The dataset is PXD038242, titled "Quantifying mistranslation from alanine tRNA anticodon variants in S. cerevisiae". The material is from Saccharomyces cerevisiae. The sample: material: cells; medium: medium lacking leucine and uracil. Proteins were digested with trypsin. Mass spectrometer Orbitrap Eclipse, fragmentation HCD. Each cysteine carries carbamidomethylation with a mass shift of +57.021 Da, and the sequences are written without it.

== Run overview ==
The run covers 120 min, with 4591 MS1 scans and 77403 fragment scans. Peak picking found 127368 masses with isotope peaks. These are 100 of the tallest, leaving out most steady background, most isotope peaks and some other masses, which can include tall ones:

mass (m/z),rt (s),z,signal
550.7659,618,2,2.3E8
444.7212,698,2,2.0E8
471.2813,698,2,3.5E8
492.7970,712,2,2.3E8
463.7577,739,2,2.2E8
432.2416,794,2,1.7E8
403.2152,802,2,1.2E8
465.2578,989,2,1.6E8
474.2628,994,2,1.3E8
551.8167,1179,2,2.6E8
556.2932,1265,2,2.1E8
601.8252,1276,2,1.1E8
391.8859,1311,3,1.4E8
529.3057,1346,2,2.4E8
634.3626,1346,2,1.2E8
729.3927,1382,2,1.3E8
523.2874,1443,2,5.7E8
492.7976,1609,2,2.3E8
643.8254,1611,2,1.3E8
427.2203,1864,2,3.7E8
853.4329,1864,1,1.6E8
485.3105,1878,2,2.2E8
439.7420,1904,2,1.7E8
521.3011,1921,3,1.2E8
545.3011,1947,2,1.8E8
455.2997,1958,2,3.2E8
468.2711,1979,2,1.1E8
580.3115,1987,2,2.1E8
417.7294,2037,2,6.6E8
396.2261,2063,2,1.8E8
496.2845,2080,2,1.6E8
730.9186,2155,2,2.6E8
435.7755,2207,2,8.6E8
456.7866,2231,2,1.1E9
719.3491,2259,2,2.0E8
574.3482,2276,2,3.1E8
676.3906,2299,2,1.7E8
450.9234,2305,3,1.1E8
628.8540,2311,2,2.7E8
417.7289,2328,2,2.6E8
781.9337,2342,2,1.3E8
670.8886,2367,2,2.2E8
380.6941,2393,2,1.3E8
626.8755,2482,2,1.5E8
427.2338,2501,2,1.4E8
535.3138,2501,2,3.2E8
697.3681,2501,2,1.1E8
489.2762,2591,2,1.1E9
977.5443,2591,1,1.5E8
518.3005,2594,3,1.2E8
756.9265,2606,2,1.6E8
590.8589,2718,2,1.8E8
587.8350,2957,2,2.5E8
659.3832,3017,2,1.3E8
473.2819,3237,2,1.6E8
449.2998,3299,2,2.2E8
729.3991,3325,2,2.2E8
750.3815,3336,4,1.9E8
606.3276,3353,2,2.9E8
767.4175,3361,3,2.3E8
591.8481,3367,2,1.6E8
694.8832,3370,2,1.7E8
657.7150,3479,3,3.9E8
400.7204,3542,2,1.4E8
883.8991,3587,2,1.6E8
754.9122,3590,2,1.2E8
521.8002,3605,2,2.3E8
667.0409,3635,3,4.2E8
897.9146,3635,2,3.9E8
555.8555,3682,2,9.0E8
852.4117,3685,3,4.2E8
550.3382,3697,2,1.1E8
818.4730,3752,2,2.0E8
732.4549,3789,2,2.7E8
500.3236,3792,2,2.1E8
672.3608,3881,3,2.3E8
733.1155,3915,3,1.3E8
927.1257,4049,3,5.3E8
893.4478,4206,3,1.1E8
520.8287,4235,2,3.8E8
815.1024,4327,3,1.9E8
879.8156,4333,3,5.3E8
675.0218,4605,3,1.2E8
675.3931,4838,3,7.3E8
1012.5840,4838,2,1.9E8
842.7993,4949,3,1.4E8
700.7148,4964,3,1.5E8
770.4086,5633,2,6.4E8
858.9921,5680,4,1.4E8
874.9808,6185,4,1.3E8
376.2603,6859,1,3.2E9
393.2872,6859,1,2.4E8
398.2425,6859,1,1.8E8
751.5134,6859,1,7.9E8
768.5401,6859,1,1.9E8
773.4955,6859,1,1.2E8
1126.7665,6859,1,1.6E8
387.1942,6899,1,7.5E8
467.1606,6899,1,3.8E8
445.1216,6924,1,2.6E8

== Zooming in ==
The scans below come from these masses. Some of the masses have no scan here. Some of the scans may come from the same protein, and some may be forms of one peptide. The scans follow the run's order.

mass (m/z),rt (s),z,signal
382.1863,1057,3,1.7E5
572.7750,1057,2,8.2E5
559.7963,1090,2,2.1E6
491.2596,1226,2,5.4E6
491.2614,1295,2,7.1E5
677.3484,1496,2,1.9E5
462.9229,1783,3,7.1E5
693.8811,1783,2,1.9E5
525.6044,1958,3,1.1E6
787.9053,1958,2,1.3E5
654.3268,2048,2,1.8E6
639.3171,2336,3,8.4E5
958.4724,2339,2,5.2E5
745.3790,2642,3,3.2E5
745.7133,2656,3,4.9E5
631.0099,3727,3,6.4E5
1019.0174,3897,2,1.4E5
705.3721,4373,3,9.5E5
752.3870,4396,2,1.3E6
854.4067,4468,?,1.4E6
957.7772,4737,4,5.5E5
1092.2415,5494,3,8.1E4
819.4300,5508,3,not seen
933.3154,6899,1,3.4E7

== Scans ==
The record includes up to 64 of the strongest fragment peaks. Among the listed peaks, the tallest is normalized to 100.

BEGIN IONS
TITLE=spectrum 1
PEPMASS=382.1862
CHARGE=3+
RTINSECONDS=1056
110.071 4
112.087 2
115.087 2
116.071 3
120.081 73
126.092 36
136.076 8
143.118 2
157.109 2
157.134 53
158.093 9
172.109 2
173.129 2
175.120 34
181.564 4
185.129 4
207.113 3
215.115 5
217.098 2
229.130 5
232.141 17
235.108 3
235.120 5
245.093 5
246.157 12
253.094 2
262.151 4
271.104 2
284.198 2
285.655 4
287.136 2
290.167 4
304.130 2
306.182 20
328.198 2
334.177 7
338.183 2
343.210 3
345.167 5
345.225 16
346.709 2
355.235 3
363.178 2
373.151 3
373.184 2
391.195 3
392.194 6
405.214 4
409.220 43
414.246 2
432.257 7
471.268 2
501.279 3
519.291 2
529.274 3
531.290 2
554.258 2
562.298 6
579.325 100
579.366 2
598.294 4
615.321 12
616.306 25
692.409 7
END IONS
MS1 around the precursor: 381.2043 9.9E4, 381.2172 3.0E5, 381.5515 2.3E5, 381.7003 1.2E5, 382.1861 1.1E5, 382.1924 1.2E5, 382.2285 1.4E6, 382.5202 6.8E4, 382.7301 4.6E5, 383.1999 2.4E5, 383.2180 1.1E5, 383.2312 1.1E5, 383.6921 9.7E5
Fragment assignments: imm. H (110.071) | imm. R-17 (112.087) | imm. Y (136.076) | y1-18 (157.109) | y1-17 (158.093) | y1 (175.120) | b2 (235.120) | y2 (262.151) | b3-18 (345.167) | b3 (363.178) | y3-18 (373.184) | y3 (391.195) | y4 (554.258)
Rank 1: HPQLDYESR
Reliability: 90%
Also possible: n/a
Source protein: Casein kinase I homolog HRR25 (HRR25, P29295)

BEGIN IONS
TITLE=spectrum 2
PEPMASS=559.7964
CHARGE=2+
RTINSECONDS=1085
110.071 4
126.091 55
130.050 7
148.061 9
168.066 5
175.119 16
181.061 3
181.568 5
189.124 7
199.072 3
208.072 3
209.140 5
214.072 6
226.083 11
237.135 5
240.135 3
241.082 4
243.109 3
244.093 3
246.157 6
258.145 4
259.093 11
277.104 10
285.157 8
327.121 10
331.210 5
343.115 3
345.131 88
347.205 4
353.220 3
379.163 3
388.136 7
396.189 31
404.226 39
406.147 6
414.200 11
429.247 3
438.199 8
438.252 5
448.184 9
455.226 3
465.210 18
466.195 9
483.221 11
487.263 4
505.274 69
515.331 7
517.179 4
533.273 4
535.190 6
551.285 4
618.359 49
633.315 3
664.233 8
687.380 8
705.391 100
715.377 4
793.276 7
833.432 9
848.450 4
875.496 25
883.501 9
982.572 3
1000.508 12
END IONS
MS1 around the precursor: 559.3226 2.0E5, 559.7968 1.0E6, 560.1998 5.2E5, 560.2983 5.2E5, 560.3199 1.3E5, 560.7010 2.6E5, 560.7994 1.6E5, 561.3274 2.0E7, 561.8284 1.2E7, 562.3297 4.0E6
Fragment assignments: imm. K(ac)-17 (126.091) | y1 (175.119) | b2-18 (226.083) | internal K(+42.01)S-18 (240.135) | b2 (244.093) | y2 (246.157) | internal K(+42.01)S (258.145) | internal NK(+42.01) (285.157) | y3 (347.205) | b3-18 (396.189) | y4 (404.226) | b3 (414.200) | y8-18^2 (429.247) | y8^2 (438.252) | b4-18 (483.221) | y5-18 (487.263) | y5 (505.274) | parent-17^2 (551.285) | y6 (618.359) | y7-18 (687.380) | y7 (705.391) | y8 (875.496)
Rank 1: ENK(+42.01)SLTGTAR
Reliability: 99%
Also possible: n/a
Source protein: Casein kinase I homolog HRR25 (HRR25, P29295)

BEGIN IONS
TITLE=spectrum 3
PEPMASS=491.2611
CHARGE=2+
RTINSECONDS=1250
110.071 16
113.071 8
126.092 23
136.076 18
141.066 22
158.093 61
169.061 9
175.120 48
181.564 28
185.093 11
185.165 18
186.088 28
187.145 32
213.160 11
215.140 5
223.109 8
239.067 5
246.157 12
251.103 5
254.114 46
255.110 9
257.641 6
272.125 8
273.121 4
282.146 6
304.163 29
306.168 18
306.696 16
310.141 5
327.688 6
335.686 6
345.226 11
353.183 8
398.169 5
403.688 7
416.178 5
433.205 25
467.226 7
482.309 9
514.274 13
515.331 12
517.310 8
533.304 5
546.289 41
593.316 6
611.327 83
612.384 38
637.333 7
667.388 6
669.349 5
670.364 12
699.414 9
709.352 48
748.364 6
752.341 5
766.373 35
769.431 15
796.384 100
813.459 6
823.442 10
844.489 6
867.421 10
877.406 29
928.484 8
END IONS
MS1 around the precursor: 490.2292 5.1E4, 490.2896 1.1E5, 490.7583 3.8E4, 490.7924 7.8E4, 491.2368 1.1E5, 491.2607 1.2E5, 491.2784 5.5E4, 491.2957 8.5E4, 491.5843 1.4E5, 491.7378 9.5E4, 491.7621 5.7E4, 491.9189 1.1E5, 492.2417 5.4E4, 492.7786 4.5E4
Fragment assignments: y1-17 (158.093) | y1 (175.120) | b2 (185.093) | b3-18 (254.114) | y5^2 (257.641) | b3 (272.125) | y6^2 (306.168) | b4-18 (353.183) | y5 (514.274) | y6 (611.327)
Rank 1: (+42.01)-AASVPPGGQR
Reliability: 98%
Also possible: n/a
Source protein: Protein transport protein SBH2 (SBH2, P52871)
Probably mixed in: NASYLEER, 2+, precursor 491.24. Ions: b2 (186.088) | b3 (273.121) | y2 (304.163) | y3 (433.205) | y4 (546.289) | y5 (709.352) | y6 (796.384) | y7 (867.421)

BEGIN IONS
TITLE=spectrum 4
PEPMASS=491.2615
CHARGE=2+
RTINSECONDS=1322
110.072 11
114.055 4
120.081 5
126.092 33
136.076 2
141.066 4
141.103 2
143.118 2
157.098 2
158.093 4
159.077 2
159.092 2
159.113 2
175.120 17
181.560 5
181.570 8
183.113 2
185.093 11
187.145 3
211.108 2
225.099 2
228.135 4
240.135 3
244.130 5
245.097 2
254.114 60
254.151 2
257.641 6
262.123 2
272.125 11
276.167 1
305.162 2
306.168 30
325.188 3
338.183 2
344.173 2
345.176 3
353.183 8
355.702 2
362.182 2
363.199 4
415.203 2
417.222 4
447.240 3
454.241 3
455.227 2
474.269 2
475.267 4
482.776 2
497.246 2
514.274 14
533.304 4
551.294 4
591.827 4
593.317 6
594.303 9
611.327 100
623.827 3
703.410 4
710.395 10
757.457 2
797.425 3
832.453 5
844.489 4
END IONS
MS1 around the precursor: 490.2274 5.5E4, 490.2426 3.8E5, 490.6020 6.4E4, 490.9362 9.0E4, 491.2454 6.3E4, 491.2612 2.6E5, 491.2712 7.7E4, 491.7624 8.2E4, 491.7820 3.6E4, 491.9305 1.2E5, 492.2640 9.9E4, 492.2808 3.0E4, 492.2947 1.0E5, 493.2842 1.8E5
The same precursor as scan 3. Recurring here: that scan's b2, b3, y1, y5, y5^2, y6 and y6^2.
Fragment assignments: b1 (114.055) | internal AS-18 (141.066) | a2 (157.098) | y1-17 (158.093) | internal AS (159.077) | y1 (175.120) | b2 (185.093) | a3 (244.130) | b3-18 (254.114) | y5^2 (257.641) | b3 (272.125) | y6^2 (306.168) | b4-18 (353.183) | y7^2 (355.702) | y4 (417.222) | y5-17 (497.246) | y5 (514.274) | y6-17 (594.303) | y6 (611.327) | y7 (710.395) | y8 (797.425)
Rank 1: (+42.01)-AASVPPGGQR
Reliability: 99%
Also possible: n/a
Source protein: Protein transport protein SBH2 (SBH2, P52871)

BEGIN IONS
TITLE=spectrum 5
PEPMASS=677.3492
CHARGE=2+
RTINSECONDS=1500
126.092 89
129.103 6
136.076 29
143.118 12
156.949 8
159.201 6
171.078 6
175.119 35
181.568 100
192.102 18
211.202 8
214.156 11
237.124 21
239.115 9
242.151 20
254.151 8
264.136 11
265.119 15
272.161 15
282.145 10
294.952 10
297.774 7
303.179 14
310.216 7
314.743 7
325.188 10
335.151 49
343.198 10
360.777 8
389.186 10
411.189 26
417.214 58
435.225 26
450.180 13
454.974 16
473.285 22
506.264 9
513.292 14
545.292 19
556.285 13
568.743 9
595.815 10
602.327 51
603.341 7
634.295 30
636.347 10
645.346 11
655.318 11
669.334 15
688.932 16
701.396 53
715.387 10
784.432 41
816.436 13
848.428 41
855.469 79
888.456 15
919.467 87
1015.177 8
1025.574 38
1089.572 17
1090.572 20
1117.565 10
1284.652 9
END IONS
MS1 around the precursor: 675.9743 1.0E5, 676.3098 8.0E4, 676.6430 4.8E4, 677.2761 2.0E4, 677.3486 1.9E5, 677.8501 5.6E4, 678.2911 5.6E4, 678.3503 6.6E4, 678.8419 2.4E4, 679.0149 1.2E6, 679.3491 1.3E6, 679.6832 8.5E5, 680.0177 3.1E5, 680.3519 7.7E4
Fragment assignments: imm. K(ac)-17 (126.092) | imm. Y (136.076) | imm. K(ac) (143.118) | y1 (175.119) | a2 (237.124) | b2 (265.119) | y2 (303.179) | internal TK(+42.01)A-18 (325.188) | internal TK(+42.01)A (343.198) | internal K(+42.01)AM(+15.99) (389.186) | b3-18 (417.214) | b3 (435.225) | y3 (473.285) | b4 (506.264) | y8-64^2 (513.292) | y8^2 (545.292) | y9^2 (595.815) | y4 (602.327) | parent-64^2 (645.346) | y5 (701.396) | y6-64 (784.432) | y6 (848.428) | y7-64 (855.469) | y7 (919.467) | y8-64 (1025.574) | y8 (1089.572) | y8 iso1 (1090.572)
Rank 1: YTK(+42.01)AM(+15.99)VEK(+42.01)QR
Reliability: 90%
Also possible: n/a
Source protein: Casein kinase I homolog HRR25 (HRR25, P29295)

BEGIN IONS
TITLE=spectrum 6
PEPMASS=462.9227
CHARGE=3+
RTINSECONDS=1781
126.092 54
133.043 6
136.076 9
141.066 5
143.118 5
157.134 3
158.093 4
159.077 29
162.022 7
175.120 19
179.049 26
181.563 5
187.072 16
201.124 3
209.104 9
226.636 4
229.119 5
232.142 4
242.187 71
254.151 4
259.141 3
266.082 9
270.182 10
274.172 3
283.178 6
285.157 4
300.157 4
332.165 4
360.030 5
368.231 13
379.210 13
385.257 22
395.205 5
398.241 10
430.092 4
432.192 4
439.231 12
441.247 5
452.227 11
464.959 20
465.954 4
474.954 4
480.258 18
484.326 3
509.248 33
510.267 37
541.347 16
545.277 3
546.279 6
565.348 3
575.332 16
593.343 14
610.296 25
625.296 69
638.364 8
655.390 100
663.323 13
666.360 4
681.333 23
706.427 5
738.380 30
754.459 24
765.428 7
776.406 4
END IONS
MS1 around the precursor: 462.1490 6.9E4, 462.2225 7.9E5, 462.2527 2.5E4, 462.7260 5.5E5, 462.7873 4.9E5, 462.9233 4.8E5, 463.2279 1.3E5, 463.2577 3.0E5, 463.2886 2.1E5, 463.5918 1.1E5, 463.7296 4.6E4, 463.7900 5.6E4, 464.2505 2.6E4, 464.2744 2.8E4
Fragment assignments: imm. K(ac)-17 (126.092) | imm. Y (136.076) | imm. K(ac) (143.118) | y1-17 (158.093) | y1 (175.120) | b2 (209.104) | y2 (232.142) | y7-18^2 (332.165) | b3 (379.210) | y3 (395.205) | y4 (452.227) | b4 (480.258) | y5 (509.248) | a5 (565.348) | b5-18 (575.332) | b5 (593.343) | y6 (610.296) | y7-18 (663.323) | y7 (681.333) | b6 (706.427) | y8-18 (776.406)
Rank 1: AHK(+42.01)TIIATGGYGR
Reliability: 98%
Also possible: n/a
Source protein: Succinate dehydrogenase [ubiquinone] flavoprotein subunit, mitochondrial (SDH1, Q00711)
Probably mixed in: DALDAYTR, 2+, precursor 462.73. Ions: b2 (187.072) | b3 (300.157) | y3 (439.231) | y4 (510.267) | y5 (625.296) | y6 (738.380)

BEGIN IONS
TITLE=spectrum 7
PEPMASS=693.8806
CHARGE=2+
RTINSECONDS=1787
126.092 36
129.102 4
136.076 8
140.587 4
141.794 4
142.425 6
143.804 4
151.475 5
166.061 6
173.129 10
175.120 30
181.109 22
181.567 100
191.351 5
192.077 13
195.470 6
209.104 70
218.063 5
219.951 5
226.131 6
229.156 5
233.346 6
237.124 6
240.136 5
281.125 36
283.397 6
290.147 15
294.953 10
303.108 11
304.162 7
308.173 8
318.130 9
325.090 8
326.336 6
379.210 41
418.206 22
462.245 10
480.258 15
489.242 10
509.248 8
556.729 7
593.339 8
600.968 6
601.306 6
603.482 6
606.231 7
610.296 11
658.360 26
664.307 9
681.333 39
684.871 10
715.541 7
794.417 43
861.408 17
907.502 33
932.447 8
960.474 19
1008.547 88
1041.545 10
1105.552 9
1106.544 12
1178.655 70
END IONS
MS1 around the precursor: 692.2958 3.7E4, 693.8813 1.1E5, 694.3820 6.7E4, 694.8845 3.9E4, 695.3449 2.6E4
The same neutral mass as scan 6, in a different charge state and at about the same time. Shared peaks include that scan's b2, b3, b4, b5, y1, y5, y6 and y7.
Fragment assignments: imm. K(ac)-17 (126.092) | imm. Y (136.076) | y1 (175.120) | a2 (181.109) | b2 (209.104) | internal HK(+42.01) (308.173) | b3 (379.210) | b4-18 (462.245) | b4 (480.258) | y5 (509.248) | b5 (593.339) | y6 (610.296) | y12^2 (658.360) | y7-17 (664.307) | y7 (681.333) | parent-18^2 (684.871) | y8 (794.417) | y9 (907.502) | y10 (1008.547) | y11 (1178.655)
Rank 1: AHK(+42.01)TIIATGGYGR
Reliability: 99%
Also possible: n/a
Source protein: Succinate dehydrogenase [ubiquinone] flavoprotein subunit, mitochondrial (SDH1, Q00711)

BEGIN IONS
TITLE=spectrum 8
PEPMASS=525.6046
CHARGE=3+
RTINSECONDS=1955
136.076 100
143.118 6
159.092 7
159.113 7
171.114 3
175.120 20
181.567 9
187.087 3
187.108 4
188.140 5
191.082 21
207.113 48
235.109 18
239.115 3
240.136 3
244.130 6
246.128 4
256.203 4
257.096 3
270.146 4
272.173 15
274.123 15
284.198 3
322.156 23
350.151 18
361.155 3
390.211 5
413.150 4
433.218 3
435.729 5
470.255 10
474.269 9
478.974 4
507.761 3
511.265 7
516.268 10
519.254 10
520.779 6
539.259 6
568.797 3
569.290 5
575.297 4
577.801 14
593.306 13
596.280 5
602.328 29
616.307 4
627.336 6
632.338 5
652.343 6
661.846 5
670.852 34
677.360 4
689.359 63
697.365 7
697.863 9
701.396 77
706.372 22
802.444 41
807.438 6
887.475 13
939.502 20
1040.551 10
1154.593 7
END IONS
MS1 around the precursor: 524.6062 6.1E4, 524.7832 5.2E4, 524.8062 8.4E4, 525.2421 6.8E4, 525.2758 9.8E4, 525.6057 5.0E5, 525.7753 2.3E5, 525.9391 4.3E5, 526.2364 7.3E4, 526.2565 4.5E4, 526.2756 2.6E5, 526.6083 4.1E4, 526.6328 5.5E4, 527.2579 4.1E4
Fragment assignments: imm. Y (136.076) | internal LG-28 (143.118) | internal SV-28 (159.113) | internal LG (171.114) | y1 (175.120) | internal SV (187.108) | a2 (207.113) | b2 (235.109) | internal TH (239.115) | internal LGI (284.198) | y3 (390.211) | y8^2 (470.255) | y4 (519.254) | y9^2 (520.779) | y10-18^2 (568.797) | y10-17^2 (569.290) | y10^2 (577.801) | b11^2 (593.306) | y11^2 (627.336) | y5 (632.338) | y12-18^2 (661.846) | y12^2 (670.852) | y6 (689.359) | y13-18^2 (697.365) | y13-17^2 (697.863) | y13^2 (706.372) | y7 (802.444) | y8 (939.502) | y9 (1040.551) | y10 (1154.593)
Rank 1: YASVNTHLGIEQSR
Reliability: 99%
Also possible: n/a
Source protein: Casein kinase I homolog HRR25 (HRR25, P29295)

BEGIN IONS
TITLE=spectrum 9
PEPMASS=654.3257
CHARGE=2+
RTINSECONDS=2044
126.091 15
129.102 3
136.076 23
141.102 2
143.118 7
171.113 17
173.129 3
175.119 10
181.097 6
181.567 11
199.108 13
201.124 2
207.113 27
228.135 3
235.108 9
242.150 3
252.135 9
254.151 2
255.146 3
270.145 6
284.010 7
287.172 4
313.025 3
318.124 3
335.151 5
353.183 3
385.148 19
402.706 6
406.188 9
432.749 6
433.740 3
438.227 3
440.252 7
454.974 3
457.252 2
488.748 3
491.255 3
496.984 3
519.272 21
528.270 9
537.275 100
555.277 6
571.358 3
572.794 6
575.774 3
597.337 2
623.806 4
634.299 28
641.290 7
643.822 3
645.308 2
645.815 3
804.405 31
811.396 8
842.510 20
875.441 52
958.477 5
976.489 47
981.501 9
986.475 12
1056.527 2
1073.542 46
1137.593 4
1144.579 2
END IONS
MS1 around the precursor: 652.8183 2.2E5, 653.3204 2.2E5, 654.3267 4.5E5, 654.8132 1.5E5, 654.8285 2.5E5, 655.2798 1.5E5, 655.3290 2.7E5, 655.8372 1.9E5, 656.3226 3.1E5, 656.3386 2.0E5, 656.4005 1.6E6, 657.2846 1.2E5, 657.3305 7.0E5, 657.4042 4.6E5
Fragment assignments: imm. K(ac)-17 (126.091) | imm. Y (136.076) | imm. K(ac) (143.118) | internal PT-28 (171.113) | y1 (175.119) | internal PT-18 (181.097) | internal PT (199.108) | a2 (207.113) | b2 (235.108) | internal AK(+42.01) (242.150) | internal APT-18 (252.135) | internal APT (270.145) | y2-17 (318.124) | y2 (335.151) | y6^2 (402.706) | y3 (406.188) | y7^2 (438.227) | internal PTAK(+42.01) (440.252) | y8^2 (488.748) | y4 (519.272) | y9-18^2 (528.270) | y9^2 (537.275) | internal PTAK(+42.01)D (555.277) | y10^2 (572.794) | y5 (634.299) | parent-17^2 (645.815) | y6 (804.405) | y7 (875.441) | y8-18 (958.477) | y8 (976.489) | y9 (1073.542) | y10 (1144.579)
Rank 1: YAPTAK(+42.01)DLACR
Reliability: 99%
Also possible: n/a
Source protein: Succinate dehydrogenase [ubiquinone] flavoprotein subunit, mitochondrial (SDH1, Q00711)

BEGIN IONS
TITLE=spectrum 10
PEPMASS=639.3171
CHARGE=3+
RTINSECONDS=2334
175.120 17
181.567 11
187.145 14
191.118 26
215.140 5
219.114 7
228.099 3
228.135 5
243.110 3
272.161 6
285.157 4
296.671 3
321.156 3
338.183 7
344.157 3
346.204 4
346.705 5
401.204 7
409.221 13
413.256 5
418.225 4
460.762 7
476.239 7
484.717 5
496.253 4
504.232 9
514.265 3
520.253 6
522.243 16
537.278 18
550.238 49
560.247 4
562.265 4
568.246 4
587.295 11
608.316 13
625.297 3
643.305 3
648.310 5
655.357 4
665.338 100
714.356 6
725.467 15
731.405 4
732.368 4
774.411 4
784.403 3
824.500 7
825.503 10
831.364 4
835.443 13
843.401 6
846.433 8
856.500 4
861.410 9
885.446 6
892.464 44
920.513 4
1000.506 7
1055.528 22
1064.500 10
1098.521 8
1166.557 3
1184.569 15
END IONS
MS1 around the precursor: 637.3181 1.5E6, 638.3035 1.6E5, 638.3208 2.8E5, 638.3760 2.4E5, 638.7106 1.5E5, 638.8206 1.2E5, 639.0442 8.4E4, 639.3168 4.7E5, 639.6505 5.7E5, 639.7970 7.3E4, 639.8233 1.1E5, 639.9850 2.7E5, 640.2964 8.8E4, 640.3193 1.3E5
Fragment assignments: y1 (175.120) | a2 (191.118) | b2 (219.114) | internal GK(+42.01) (228.135) | internal GGQ (243.110) | internal TK(+42.01) (272.161) | internal GK(+42.01)G (285.157) | y2-17 (321.156) | y2 (338.183) | internal GGQT (344.157) | internal TK(+42.01)E (401.204) | y3 (409.221) | y7^2 (418.225) | b9-17^2 (504.232) | y4-17 (520.253) | y4 (537.278) | b6 (562.265) | y5 (608.316) | y6-17 (648.310) | y6 (665.338) | b7-18 (714.356) | b7 (732.368) | y7 (835.443) | b8-18 (843.401) | b8 (861.410) | y8 (892.464) | y9 (1055.528) | y10-18 (1166.557) | y10 (1184.569)
Rank 1: AFGGQTK(+42.01)EYGK(+42.01)GAQAYR
Reliability: 90%
Also possible: n/a
Source protein: Succinate dehydrogenase [ubiquinone] flavoprotein subunit, mitochondrial (SDH1, Q00711)

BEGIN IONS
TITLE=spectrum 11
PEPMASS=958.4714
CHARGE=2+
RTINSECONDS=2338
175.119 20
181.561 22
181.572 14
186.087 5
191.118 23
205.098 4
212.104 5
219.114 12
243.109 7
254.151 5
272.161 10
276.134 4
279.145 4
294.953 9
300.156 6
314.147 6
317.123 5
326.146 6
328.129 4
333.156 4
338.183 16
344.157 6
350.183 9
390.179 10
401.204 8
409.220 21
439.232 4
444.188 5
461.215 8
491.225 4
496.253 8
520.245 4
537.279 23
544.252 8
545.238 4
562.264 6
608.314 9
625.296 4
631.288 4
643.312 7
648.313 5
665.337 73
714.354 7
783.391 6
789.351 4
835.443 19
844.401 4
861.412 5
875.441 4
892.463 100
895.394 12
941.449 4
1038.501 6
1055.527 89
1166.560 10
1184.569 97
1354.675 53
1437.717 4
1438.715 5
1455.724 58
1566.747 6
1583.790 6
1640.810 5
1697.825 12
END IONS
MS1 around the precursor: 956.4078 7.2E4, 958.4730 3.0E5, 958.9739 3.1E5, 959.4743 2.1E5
The same neutral mass as scan 10, in a different charge state and at about the same time. The peaks in common include scan 10's y3, y4, y5, y6, y7, y8, y9 and y10.
Fragment assignments: y1 (175.119) | internal GQ (186.087) | a2 (191.118) | internal FG (205.098) | b2 (219.114) | internal GGQ (243.109) | internal TK(+42.01)-18 (254.151) | internal TK(+42.01) (272.161) | b3 (276.134) | internal K(+42.01)E (300.156) | b4 (333.156) | y2 (338.183) | internal GGQT (344.157) | internal FGGQ (390.179) | internal TK(+42.01)E (401.204) | y3 (409.220) | b5-17 (444.188) | b5 (461.215) | y4 (537.279) | b6-18 (544.252) | b6-17 (545.238) | b6 (562.264) | y5 (608.314) | y6-17 (648.313) | y6 (665.337) | b7-18 (714.354) | y13-18^2 (783.391) | y7 (835.443) | b8 (861.412) | y8-17 (875.441) | y8 (892.463) | y9-17 (1038.501) | y9 (1055.527) | y10-18 (1166.560) | y10 (1184.569) | y11 (1354.675) | y12-18 (1437.717) | y12-18 iso1 (1438.715) | y12 (1455.724) | y13-17 (1566.747) | y13 (1583.790) | y14 (1640.810) | y15 (1697.825)
Rank 1: AFGGQTK(+42.01)EYGK(+42.01)GAQAYR
Reliability: 90%
Also possible: n/a
Source protein: Succinate dehydrogenase [ubiquinone] flavoprotein subunit, mitochondrial (SDH1, Q00711)

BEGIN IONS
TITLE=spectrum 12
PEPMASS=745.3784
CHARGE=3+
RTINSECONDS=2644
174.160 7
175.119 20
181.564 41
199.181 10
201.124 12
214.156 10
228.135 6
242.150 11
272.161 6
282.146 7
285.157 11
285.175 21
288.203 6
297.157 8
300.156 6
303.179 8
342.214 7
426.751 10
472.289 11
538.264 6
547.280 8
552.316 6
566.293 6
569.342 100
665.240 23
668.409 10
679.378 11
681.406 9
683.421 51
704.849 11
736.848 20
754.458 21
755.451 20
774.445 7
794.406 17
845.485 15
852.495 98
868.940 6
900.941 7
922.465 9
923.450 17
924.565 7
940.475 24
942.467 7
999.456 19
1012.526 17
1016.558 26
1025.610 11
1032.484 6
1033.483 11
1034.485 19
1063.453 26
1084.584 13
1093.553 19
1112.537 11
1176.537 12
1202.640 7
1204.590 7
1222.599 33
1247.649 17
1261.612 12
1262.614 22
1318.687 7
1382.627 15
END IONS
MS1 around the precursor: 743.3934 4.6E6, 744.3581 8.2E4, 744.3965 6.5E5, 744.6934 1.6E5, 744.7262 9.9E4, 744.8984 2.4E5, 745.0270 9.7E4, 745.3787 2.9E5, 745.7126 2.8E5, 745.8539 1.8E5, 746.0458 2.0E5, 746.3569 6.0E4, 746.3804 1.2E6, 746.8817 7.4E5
Fragment assignments: y1 (175.119) | internal TV (201.124) | y4-17^2 (228.135) | internal EK(+42.01)-28 (272.161) | internal EK(+42.01)-18 (282.146) | y5^2 (285.175) | internal EK(+42.01) (300.156) | y8^2 (426.751) | y4 (472.289) | b9^2 (547.280) | y5-17 (552.316) | b5 (566.293) | y5 (569.342) | y6 (668.409) | b6 (679.378) | b7 (794.406) | y8 (852.495) | b8 (923.450) | y9 (1012.526) | b9 (1093.553) | b10-18 (1204.590) | b10 (1222.599) | b11 (1382.627)
Rank 1: VIDHTLDEK(+42.01)ECPSVPPTVR
Reliability: 99%
Also possible: n/a
Source protein: Succinate dehydrogenase [ubiquinone] flavoprotein subunit, mitochondrial (SDH1, Q00711)

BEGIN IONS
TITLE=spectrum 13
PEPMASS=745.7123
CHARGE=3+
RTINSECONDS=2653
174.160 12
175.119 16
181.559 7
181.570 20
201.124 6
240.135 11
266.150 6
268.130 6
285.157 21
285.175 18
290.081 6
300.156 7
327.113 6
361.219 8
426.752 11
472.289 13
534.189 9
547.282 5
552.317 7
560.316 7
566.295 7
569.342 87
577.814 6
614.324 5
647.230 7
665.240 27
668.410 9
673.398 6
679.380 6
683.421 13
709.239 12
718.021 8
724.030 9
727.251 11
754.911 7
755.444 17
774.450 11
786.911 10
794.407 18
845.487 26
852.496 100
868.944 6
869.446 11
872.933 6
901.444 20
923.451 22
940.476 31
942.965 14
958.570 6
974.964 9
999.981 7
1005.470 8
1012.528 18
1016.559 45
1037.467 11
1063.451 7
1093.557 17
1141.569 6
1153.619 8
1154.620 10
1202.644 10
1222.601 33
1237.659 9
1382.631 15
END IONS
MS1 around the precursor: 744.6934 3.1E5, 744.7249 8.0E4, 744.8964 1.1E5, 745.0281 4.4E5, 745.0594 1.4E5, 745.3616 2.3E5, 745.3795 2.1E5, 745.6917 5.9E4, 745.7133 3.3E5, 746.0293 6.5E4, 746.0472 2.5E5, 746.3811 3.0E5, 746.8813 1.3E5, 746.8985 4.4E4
Fragment assignments: y1 (175.119) | internal TV (201.124) | y5^2 (285.175) | internal EC (290.081) | internal EK(+42.01) (300.156) | y8^2 (426.752) | y4 (472.289) | b9^2 (547.282) | y5-17 (552.317) | b5 (566.295) | y5 (569.342) | y6 (668.410) | b6 (679.380) | y7 (755.444) | b7 (794.407) | y8 (852.496) | b8 (923.451) | y9 (1012.528) | b9 (1093.557) | y10 (1141.569) | b10 (1222.601) | b11 (1382.631)
Rank 1: VIDHTLDEK(+42.01)ECPSVPPTVR with an M+1 precursor
Reliability: 99%
Also possible: n/a
Source protein: Succinate dehydrogenase [ubiquinone] flavoprotein subunit, mitochondrial (SDH1, Q00711)

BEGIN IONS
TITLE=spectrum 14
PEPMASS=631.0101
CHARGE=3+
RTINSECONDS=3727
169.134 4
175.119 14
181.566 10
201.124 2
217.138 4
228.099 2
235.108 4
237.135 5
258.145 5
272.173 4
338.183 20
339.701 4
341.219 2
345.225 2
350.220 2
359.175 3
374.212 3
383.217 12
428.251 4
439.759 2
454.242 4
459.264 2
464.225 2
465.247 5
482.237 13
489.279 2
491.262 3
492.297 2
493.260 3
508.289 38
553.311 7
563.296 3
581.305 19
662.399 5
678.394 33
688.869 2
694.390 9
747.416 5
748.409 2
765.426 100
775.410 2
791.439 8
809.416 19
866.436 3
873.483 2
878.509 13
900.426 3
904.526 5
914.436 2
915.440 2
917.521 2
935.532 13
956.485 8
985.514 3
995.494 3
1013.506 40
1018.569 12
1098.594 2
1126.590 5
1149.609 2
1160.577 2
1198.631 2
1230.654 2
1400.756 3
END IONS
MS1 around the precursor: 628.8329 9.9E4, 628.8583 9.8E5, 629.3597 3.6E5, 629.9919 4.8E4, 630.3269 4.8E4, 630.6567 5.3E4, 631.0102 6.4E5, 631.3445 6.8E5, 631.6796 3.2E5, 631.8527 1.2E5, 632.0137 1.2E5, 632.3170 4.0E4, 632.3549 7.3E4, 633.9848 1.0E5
Fragment assignments: y1 (175.119) | internal TV (201.124) | b3-18 (228.099) | internal VH (237.135) | internal SK(+42.01) (258.145) | y2 (338.183) | y4^2 (339.701) | internal K(+42.01)K(+42.01) (341.219) | internal HVI (350.220) | y5-18^2 (374.212) | y5^2 (383.217) | internal SK(+42.01)K(+42.01) (428.251) | y6^2 (439.759) | a5 (454.242) | y7-18^2 (459.264) | b5-18 (464.225) | internal HVID (465.247) | b5 (482.237) | y3-17 (491.262) | y3 (508.289) | a6 (553.311) | b6-18 (563.296) | b6 (581.305) | y4 (678.394) | b7 (694.390) | y5-18 (747.416) | y5 (765.426) | b8 (809.416) | y6 (878.509) | y7-18 (917.521) | y7 (935.532) | b9 (956.485) | a10 (985.514) | b10-18 (995.494) | b10 (1013.506) | a11 (1098.594) | b11 (1126.590)
Rank 1: GSTVHVIDFGLSK(+42.01)K(+42.01)YR
Reliability: 90%
Also possible: n/a
Source protein: Casein kinase I homolog HRR25 (HRR25, P29295)

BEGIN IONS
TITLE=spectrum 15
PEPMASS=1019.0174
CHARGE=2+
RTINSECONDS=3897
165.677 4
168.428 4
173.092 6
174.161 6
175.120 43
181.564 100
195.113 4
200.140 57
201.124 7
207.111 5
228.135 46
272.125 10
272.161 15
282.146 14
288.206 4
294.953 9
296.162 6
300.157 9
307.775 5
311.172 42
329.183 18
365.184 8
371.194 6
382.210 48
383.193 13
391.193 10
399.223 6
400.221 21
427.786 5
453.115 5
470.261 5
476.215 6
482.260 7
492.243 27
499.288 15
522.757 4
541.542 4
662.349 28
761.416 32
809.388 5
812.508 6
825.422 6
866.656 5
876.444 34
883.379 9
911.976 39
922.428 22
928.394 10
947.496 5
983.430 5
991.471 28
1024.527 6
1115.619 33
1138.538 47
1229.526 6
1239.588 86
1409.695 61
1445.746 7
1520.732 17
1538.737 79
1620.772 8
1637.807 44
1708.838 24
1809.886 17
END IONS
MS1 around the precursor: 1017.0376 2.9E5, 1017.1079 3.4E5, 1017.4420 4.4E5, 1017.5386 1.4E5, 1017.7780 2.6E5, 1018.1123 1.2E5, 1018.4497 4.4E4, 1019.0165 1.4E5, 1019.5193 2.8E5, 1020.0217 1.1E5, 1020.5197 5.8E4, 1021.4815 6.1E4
Fragment assignments: internal TA (173.092) | y1 (175.120) | a2 (200.140) | b2 (228.135) | internal K(+42.01)T (272.161) | internal EK(+42.01)-18 (282.146) | internal EK(+42.01) (300.157) | b3-18 (311.172) | b3 (329.183) | b4-18 (382.210) | b4-17 (383.193) | y3 (391.193) | internal VEK(+42.01) (399.223) | b4 (400.221) | internal AVEK(+42.01) (470.261) | b5-17 (482.260) | y4 (492.243) | b5 (499.288) | y5 (662.349) | y6 (761.416) | y7 (876.444) | y8 (991.471) | y9 (1138.538) | y10 (1239.588) | y11 (1409.695) | y12-18 (1520.732) | y12 (1538.737) | y13-17 (1620.772) | y13 (1637.807) | y14 (1708.838) | y15 (1809.886)
Rank 1: NITAVEK(+42.01)TFDDVK(+42.01)TTDR
Reliability: 90%
Also possible: n/a
Source protein: Succinate dehydrogenase [ubiquinone] flavoprotein subunit, mitochondrial (SDH1, Q00711)

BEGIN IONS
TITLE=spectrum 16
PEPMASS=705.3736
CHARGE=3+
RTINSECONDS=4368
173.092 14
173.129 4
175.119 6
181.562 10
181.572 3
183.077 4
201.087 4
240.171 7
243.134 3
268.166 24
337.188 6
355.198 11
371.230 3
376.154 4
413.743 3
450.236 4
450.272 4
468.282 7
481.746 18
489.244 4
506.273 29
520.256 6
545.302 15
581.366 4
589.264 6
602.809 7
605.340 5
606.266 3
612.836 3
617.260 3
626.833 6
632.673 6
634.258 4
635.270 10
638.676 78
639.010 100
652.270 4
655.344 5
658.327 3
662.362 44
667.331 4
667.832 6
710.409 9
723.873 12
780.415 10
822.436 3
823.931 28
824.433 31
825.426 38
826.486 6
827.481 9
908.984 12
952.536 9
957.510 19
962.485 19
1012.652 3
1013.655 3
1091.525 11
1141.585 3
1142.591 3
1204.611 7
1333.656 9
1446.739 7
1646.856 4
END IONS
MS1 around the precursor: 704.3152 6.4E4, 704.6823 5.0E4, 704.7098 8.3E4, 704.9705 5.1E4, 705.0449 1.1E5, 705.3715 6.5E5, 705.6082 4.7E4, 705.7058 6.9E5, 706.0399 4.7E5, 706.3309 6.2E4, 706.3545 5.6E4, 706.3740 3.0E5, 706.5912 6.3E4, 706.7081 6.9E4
Fragment assignments: a2 (173.092) | y1 (175.119) | b2-18 (183.077) | b2 (201.087) | internal PK(+42.01)-28 (240.171) | internal IE (243.134) | internal PK(+42.01) (268.166) | internal PK(+42.01)S-18 (337.188) | internal PK(+42.01)S (355.198) | internal K(+42.01)SI (371.230) | b4-18 (450.236) | internal PK(+42.01)SI (468.282) | y8^2 (481.746) | y4-17 (489.244) | y4 (506.273) | internal PK(+42.01)SII (581.366) | y10^2 (602.809) | y5 (605.340) | y16^3 (638.676) | y16^3 iso1 (639.010) | y11-18^2 (658.327) | y6 (662.362) | y11^2 (667.331) | y11^2 iso1 (667.832) | internal PK(+42.01)SIIE (710.409) | y12^2 (723.873) | y13^2 (780.415) | y14^2 (823.931) | y14^2 iso1 (824.433) | y7 (825.426) | y15^2 (908.984) | y16^2 (957.510) | y8 (962.485) | y9 (1091.525) | y10 (1204.611) | y11 (1333.656) | y12 (1446.739) | y14 (1646.856)
Rank 1: EAPK(+42.01)SIIELEHYGVPFSR
Reliability: 99%
Also possible: n/a
Source protein: Succinate dehydrogenase [ubiquinone] flavoprotein subunit, mitochondrial (SDH1, Q00711)

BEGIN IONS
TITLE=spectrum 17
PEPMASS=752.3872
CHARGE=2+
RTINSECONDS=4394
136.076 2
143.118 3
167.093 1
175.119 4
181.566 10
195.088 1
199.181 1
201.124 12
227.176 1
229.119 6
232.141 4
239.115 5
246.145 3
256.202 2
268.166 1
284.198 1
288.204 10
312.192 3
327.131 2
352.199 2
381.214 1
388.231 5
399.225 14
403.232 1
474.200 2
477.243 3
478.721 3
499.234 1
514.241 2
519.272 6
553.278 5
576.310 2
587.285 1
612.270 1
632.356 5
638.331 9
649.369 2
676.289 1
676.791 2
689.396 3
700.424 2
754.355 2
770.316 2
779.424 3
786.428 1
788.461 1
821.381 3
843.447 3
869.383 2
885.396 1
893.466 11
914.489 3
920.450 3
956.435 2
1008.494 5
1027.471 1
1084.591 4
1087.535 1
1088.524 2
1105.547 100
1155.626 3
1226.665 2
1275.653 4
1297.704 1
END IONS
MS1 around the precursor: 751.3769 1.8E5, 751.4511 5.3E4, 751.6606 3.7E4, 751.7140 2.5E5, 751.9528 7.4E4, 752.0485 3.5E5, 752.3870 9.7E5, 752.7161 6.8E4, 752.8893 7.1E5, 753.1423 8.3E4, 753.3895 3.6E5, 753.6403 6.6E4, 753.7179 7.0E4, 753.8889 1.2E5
Fragment assignments: imm. K(ac) (143.118) | y1 (175.119) | a2 (201.124) | b2 (229.119) | y2 (232.141) | internal IK(+42.01)-28 (256.202) | internal K(+42.01)P (268.166) | internal IK(+42.01) (284.198) | internal PDN (327.131) | b3-18 (381.214) | y4 (388.231) | b3 (399.225) | internal PDNF (474.200) | y5 (519.272) | y10^2 (553.278) | b10^2 (587.285) | y6 (632.356) | y11^2 (638.331) | y7 (779.424) | y8 (893.466) | y9 (1008.494) | y10-18 (1087.535) | y10-17 (1088.524) | y10 (1105.547) | y11 (1275.653)
Rank 1: DIK(+42.01)PDNFLMGVGR
Reliability: 99%
Also possible: n/a
Source protein: Casein kinase I homolog HRR25 (HRR25, P29295)

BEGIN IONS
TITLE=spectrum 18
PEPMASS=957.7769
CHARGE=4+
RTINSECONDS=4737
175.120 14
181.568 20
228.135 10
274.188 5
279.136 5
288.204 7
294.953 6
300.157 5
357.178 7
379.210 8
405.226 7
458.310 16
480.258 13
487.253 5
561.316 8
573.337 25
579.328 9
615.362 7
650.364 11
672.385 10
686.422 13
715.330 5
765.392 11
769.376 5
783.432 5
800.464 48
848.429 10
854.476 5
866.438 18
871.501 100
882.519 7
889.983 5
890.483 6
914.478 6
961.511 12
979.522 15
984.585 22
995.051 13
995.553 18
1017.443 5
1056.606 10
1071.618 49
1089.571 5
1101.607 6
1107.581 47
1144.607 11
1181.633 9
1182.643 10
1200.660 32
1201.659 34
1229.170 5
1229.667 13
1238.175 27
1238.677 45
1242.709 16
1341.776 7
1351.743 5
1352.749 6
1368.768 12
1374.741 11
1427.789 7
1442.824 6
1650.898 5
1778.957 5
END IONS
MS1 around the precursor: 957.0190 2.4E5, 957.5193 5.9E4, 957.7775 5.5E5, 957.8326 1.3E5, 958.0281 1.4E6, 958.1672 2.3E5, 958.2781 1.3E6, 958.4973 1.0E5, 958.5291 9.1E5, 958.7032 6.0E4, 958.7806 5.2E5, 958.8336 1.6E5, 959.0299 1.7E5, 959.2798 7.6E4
Fragment assignments: y1 (175.120) | internal GK(+42.01) (228.135) | y2 (288.204) | internal K(+42.01)E (300.157) | internal GK(+42.01)E (357.178) | b4 (379.210) | internal PHK(+42.01) (405.226) | y3 (458.310) | b5 (480.258) | b6-18 (561.316) | y4 (573.337) | b6 (579.328) | internal PHK(+42.01)PL (615.362) | b7 (650.364) | internal PGLPHK(+42.01) (672.385) | y5 (686.422) | b8 (765.392) | y6-17 (783.432) | y6 (800.464) | b9-18 (848.429) | y7-17 (854.476) | b9 (866.438) | y7 (871.501) | b17^2 (889.983) | b17^2 iso1 (890.483) | b10-18 (961.511) | b10 (979.522) | y8 (984.585) | b19^2 (995.051) | b19^2 iso1 (995.553) | y9 (1071.618) | b11-18 (1089.571) | y19-18^2 (1101.607) | b11 (1107.581) | b22^2 (1144.607) | y10-18 (1182.643) | y10 (1200.660) | y10 iso1 (1201.659) | b24^2 (1229.667) | y11-18 (1352.749) | b14 (1374.741) | y12 (1427.789) | b17 (1778.957)
Rank 1: AVAHTVADTLQPGLPHK(+42.01)PLPSDLGK(+42.01)ESIANLDK(+42.01)LR
Reliability: 90%
Also possible: n/a
Source protein: Succinate dehydrogenase [ubiquinone] flavoprotein subunit, mitochondrial (SDH1, Q00711)

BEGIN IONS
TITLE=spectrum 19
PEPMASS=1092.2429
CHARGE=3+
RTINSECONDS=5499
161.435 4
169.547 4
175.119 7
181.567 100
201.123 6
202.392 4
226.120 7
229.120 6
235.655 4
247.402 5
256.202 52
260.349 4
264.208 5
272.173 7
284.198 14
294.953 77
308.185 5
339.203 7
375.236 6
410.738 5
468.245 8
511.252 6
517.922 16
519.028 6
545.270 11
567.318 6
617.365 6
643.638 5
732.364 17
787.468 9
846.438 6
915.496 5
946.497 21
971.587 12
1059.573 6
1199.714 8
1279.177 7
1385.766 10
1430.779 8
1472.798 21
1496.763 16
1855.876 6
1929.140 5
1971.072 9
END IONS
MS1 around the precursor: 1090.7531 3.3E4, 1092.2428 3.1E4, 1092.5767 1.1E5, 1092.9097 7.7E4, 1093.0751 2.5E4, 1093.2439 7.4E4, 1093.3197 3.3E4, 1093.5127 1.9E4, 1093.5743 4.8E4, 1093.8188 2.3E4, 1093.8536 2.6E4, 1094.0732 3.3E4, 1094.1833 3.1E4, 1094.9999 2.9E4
Fragment assignments: y1 (175.119) | a2 (256.202) | b2 (284.198) | y3 (375.236) | b5-17 (468.245) | y5 (617.365) | y6 (787.468) | y8 (971.587) | y10 (1199.714) | y12 (1385.766) | y13 (1472.798) | y18 (1971.072)
Rank 1: K(+42.01)IGSGSFGDIYHGTNLISGEEVAIK(+42.01)LESIR
Reliability: 40%
Also possible: n/a
Source protein: Casein kinase I homolog HRR25 (HRR25, P29295), if the peptide is right

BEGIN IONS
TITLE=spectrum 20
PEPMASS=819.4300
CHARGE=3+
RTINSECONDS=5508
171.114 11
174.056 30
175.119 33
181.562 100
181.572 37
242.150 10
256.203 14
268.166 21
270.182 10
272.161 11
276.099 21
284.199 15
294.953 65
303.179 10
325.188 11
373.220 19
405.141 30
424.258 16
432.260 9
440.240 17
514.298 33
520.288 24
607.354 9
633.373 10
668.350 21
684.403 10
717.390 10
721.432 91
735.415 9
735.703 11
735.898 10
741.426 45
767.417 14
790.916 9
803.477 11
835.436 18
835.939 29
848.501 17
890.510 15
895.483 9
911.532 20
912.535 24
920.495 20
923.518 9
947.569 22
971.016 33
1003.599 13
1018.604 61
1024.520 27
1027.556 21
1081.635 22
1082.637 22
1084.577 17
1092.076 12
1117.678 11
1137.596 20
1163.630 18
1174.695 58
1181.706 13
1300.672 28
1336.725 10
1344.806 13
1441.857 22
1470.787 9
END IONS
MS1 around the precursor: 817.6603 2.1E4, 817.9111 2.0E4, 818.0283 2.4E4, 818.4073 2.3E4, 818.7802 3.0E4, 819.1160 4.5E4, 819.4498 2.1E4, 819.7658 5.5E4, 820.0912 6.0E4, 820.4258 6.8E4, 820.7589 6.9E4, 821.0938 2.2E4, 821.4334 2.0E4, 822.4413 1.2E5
Fragment assignments: y1 (175.119) | y3 (373.220) | y4 (520.288) | y5 (633.373) | y6 (803.477) | y7 (890.510) | y8 (1003.599) | y9 (1163.630)
Rank 1: AAFGLAEAGYK(+42.01)TACISK(+42.01)LFPTR
Reliability: 30%
Also possible: n/a
Source protein: Succinate dehydrogenase [ubiquinone] flavoprotein subunit, mitochondrial (SDH1, Q00711) (or a close relative), if the peptide is right

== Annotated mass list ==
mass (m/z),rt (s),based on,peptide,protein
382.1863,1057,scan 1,HPQLDYESR,HRR25
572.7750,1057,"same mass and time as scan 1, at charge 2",HPQLDYESR,HRR25
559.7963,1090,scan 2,ENK(+42.01)SLTGTAR,HRR25
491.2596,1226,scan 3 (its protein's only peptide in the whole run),(+42.01)-AASVPPGGQR,SBH2 (rests on one peptide)
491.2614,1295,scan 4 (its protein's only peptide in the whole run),(+42.01)-AASVPPGGQR,SBH2 (rests on one peptide)
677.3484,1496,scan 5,YTK(+42.01)AM(+15.99)VEK(+42.01)QR,HRR25
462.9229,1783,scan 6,AHK(+42.01)TIIATGGYGR,SDH1
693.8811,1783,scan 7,AHK(+42.01)TIIATGGYGR,SDH1
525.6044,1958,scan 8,YASVNTHLGIEQSR,HRR25
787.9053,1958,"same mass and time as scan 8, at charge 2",YASVNTHLGIEQSR,HRR25
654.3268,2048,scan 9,YAPTAK(+42.01)DLACR,SDH1
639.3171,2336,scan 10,AFGGQTK(+42.01)EYGK(+42.01)GAQAYR,SDH1
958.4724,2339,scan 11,AFGGQTK(+42.01)EYGK(+42.01)GAQAYR,SDH1
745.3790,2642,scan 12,VIDHTLDEK(+42.01)ECPSVPPTVR,SDH1
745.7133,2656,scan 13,VIDHTLDEK(+42.01)ECPSVPPTVR with an M+1 precursor,SDH1
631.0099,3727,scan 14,GSTVHVIDFGLSK(+42.01)K(+42.01)YR,HRR25
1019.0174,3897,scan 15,NITAVEK(+42.01)TFDDVK(+42.01)TTDR,SDH1
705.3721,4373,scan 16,EAPK(+42.01)SIIELEHYGVPFSR,SDH1
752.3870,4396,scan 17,DIK(+42.01)PDNFLMGVGR,HRR25
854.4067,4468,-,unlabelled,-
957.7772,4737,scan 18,AVAHTVADTLQPGLPHK(+42.01)PLPSDLGK(+42.01)ESIANLDK(+42.01)LR,SDH1
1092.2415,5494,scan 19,K(+42.01)IGSGSFGDIYHGTNLISGEEVAIK(+42.01)LESIR (only a guess),"HRR25, if the peptide is right"
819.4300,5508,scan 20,AAFGLAEAGYK(+42.01)TACISK(+42.01)LFPTR (only a guess),"SDH1 (or a close relative), if the peptide is right"
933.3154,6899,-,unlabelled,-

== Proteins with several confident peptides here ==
- Scans 1, 2, 5, 8, 14 and 17: 6 peptides of Casein kinase I homolog HRR25 (HRR25, P29295). These scans cover residues 46-54, 128-140, 142-157, 169-192 and 295-304 of its 494 residues. Scan 19 may belong here too.
- Scans 6, 7, 9, 10, 11, 12, 13, 15, 16 and 18: 7 peptides of Succinate dehydrogenase [ubiquinone] flavoprotein subunit, mitochondrial (SDH1, Q00711). These scans cover residues 136-153, 163-179, 240-252, 321-331, 459-493, 531-547 and 620-638 of its 640 residues. Scan 20 may belong here too.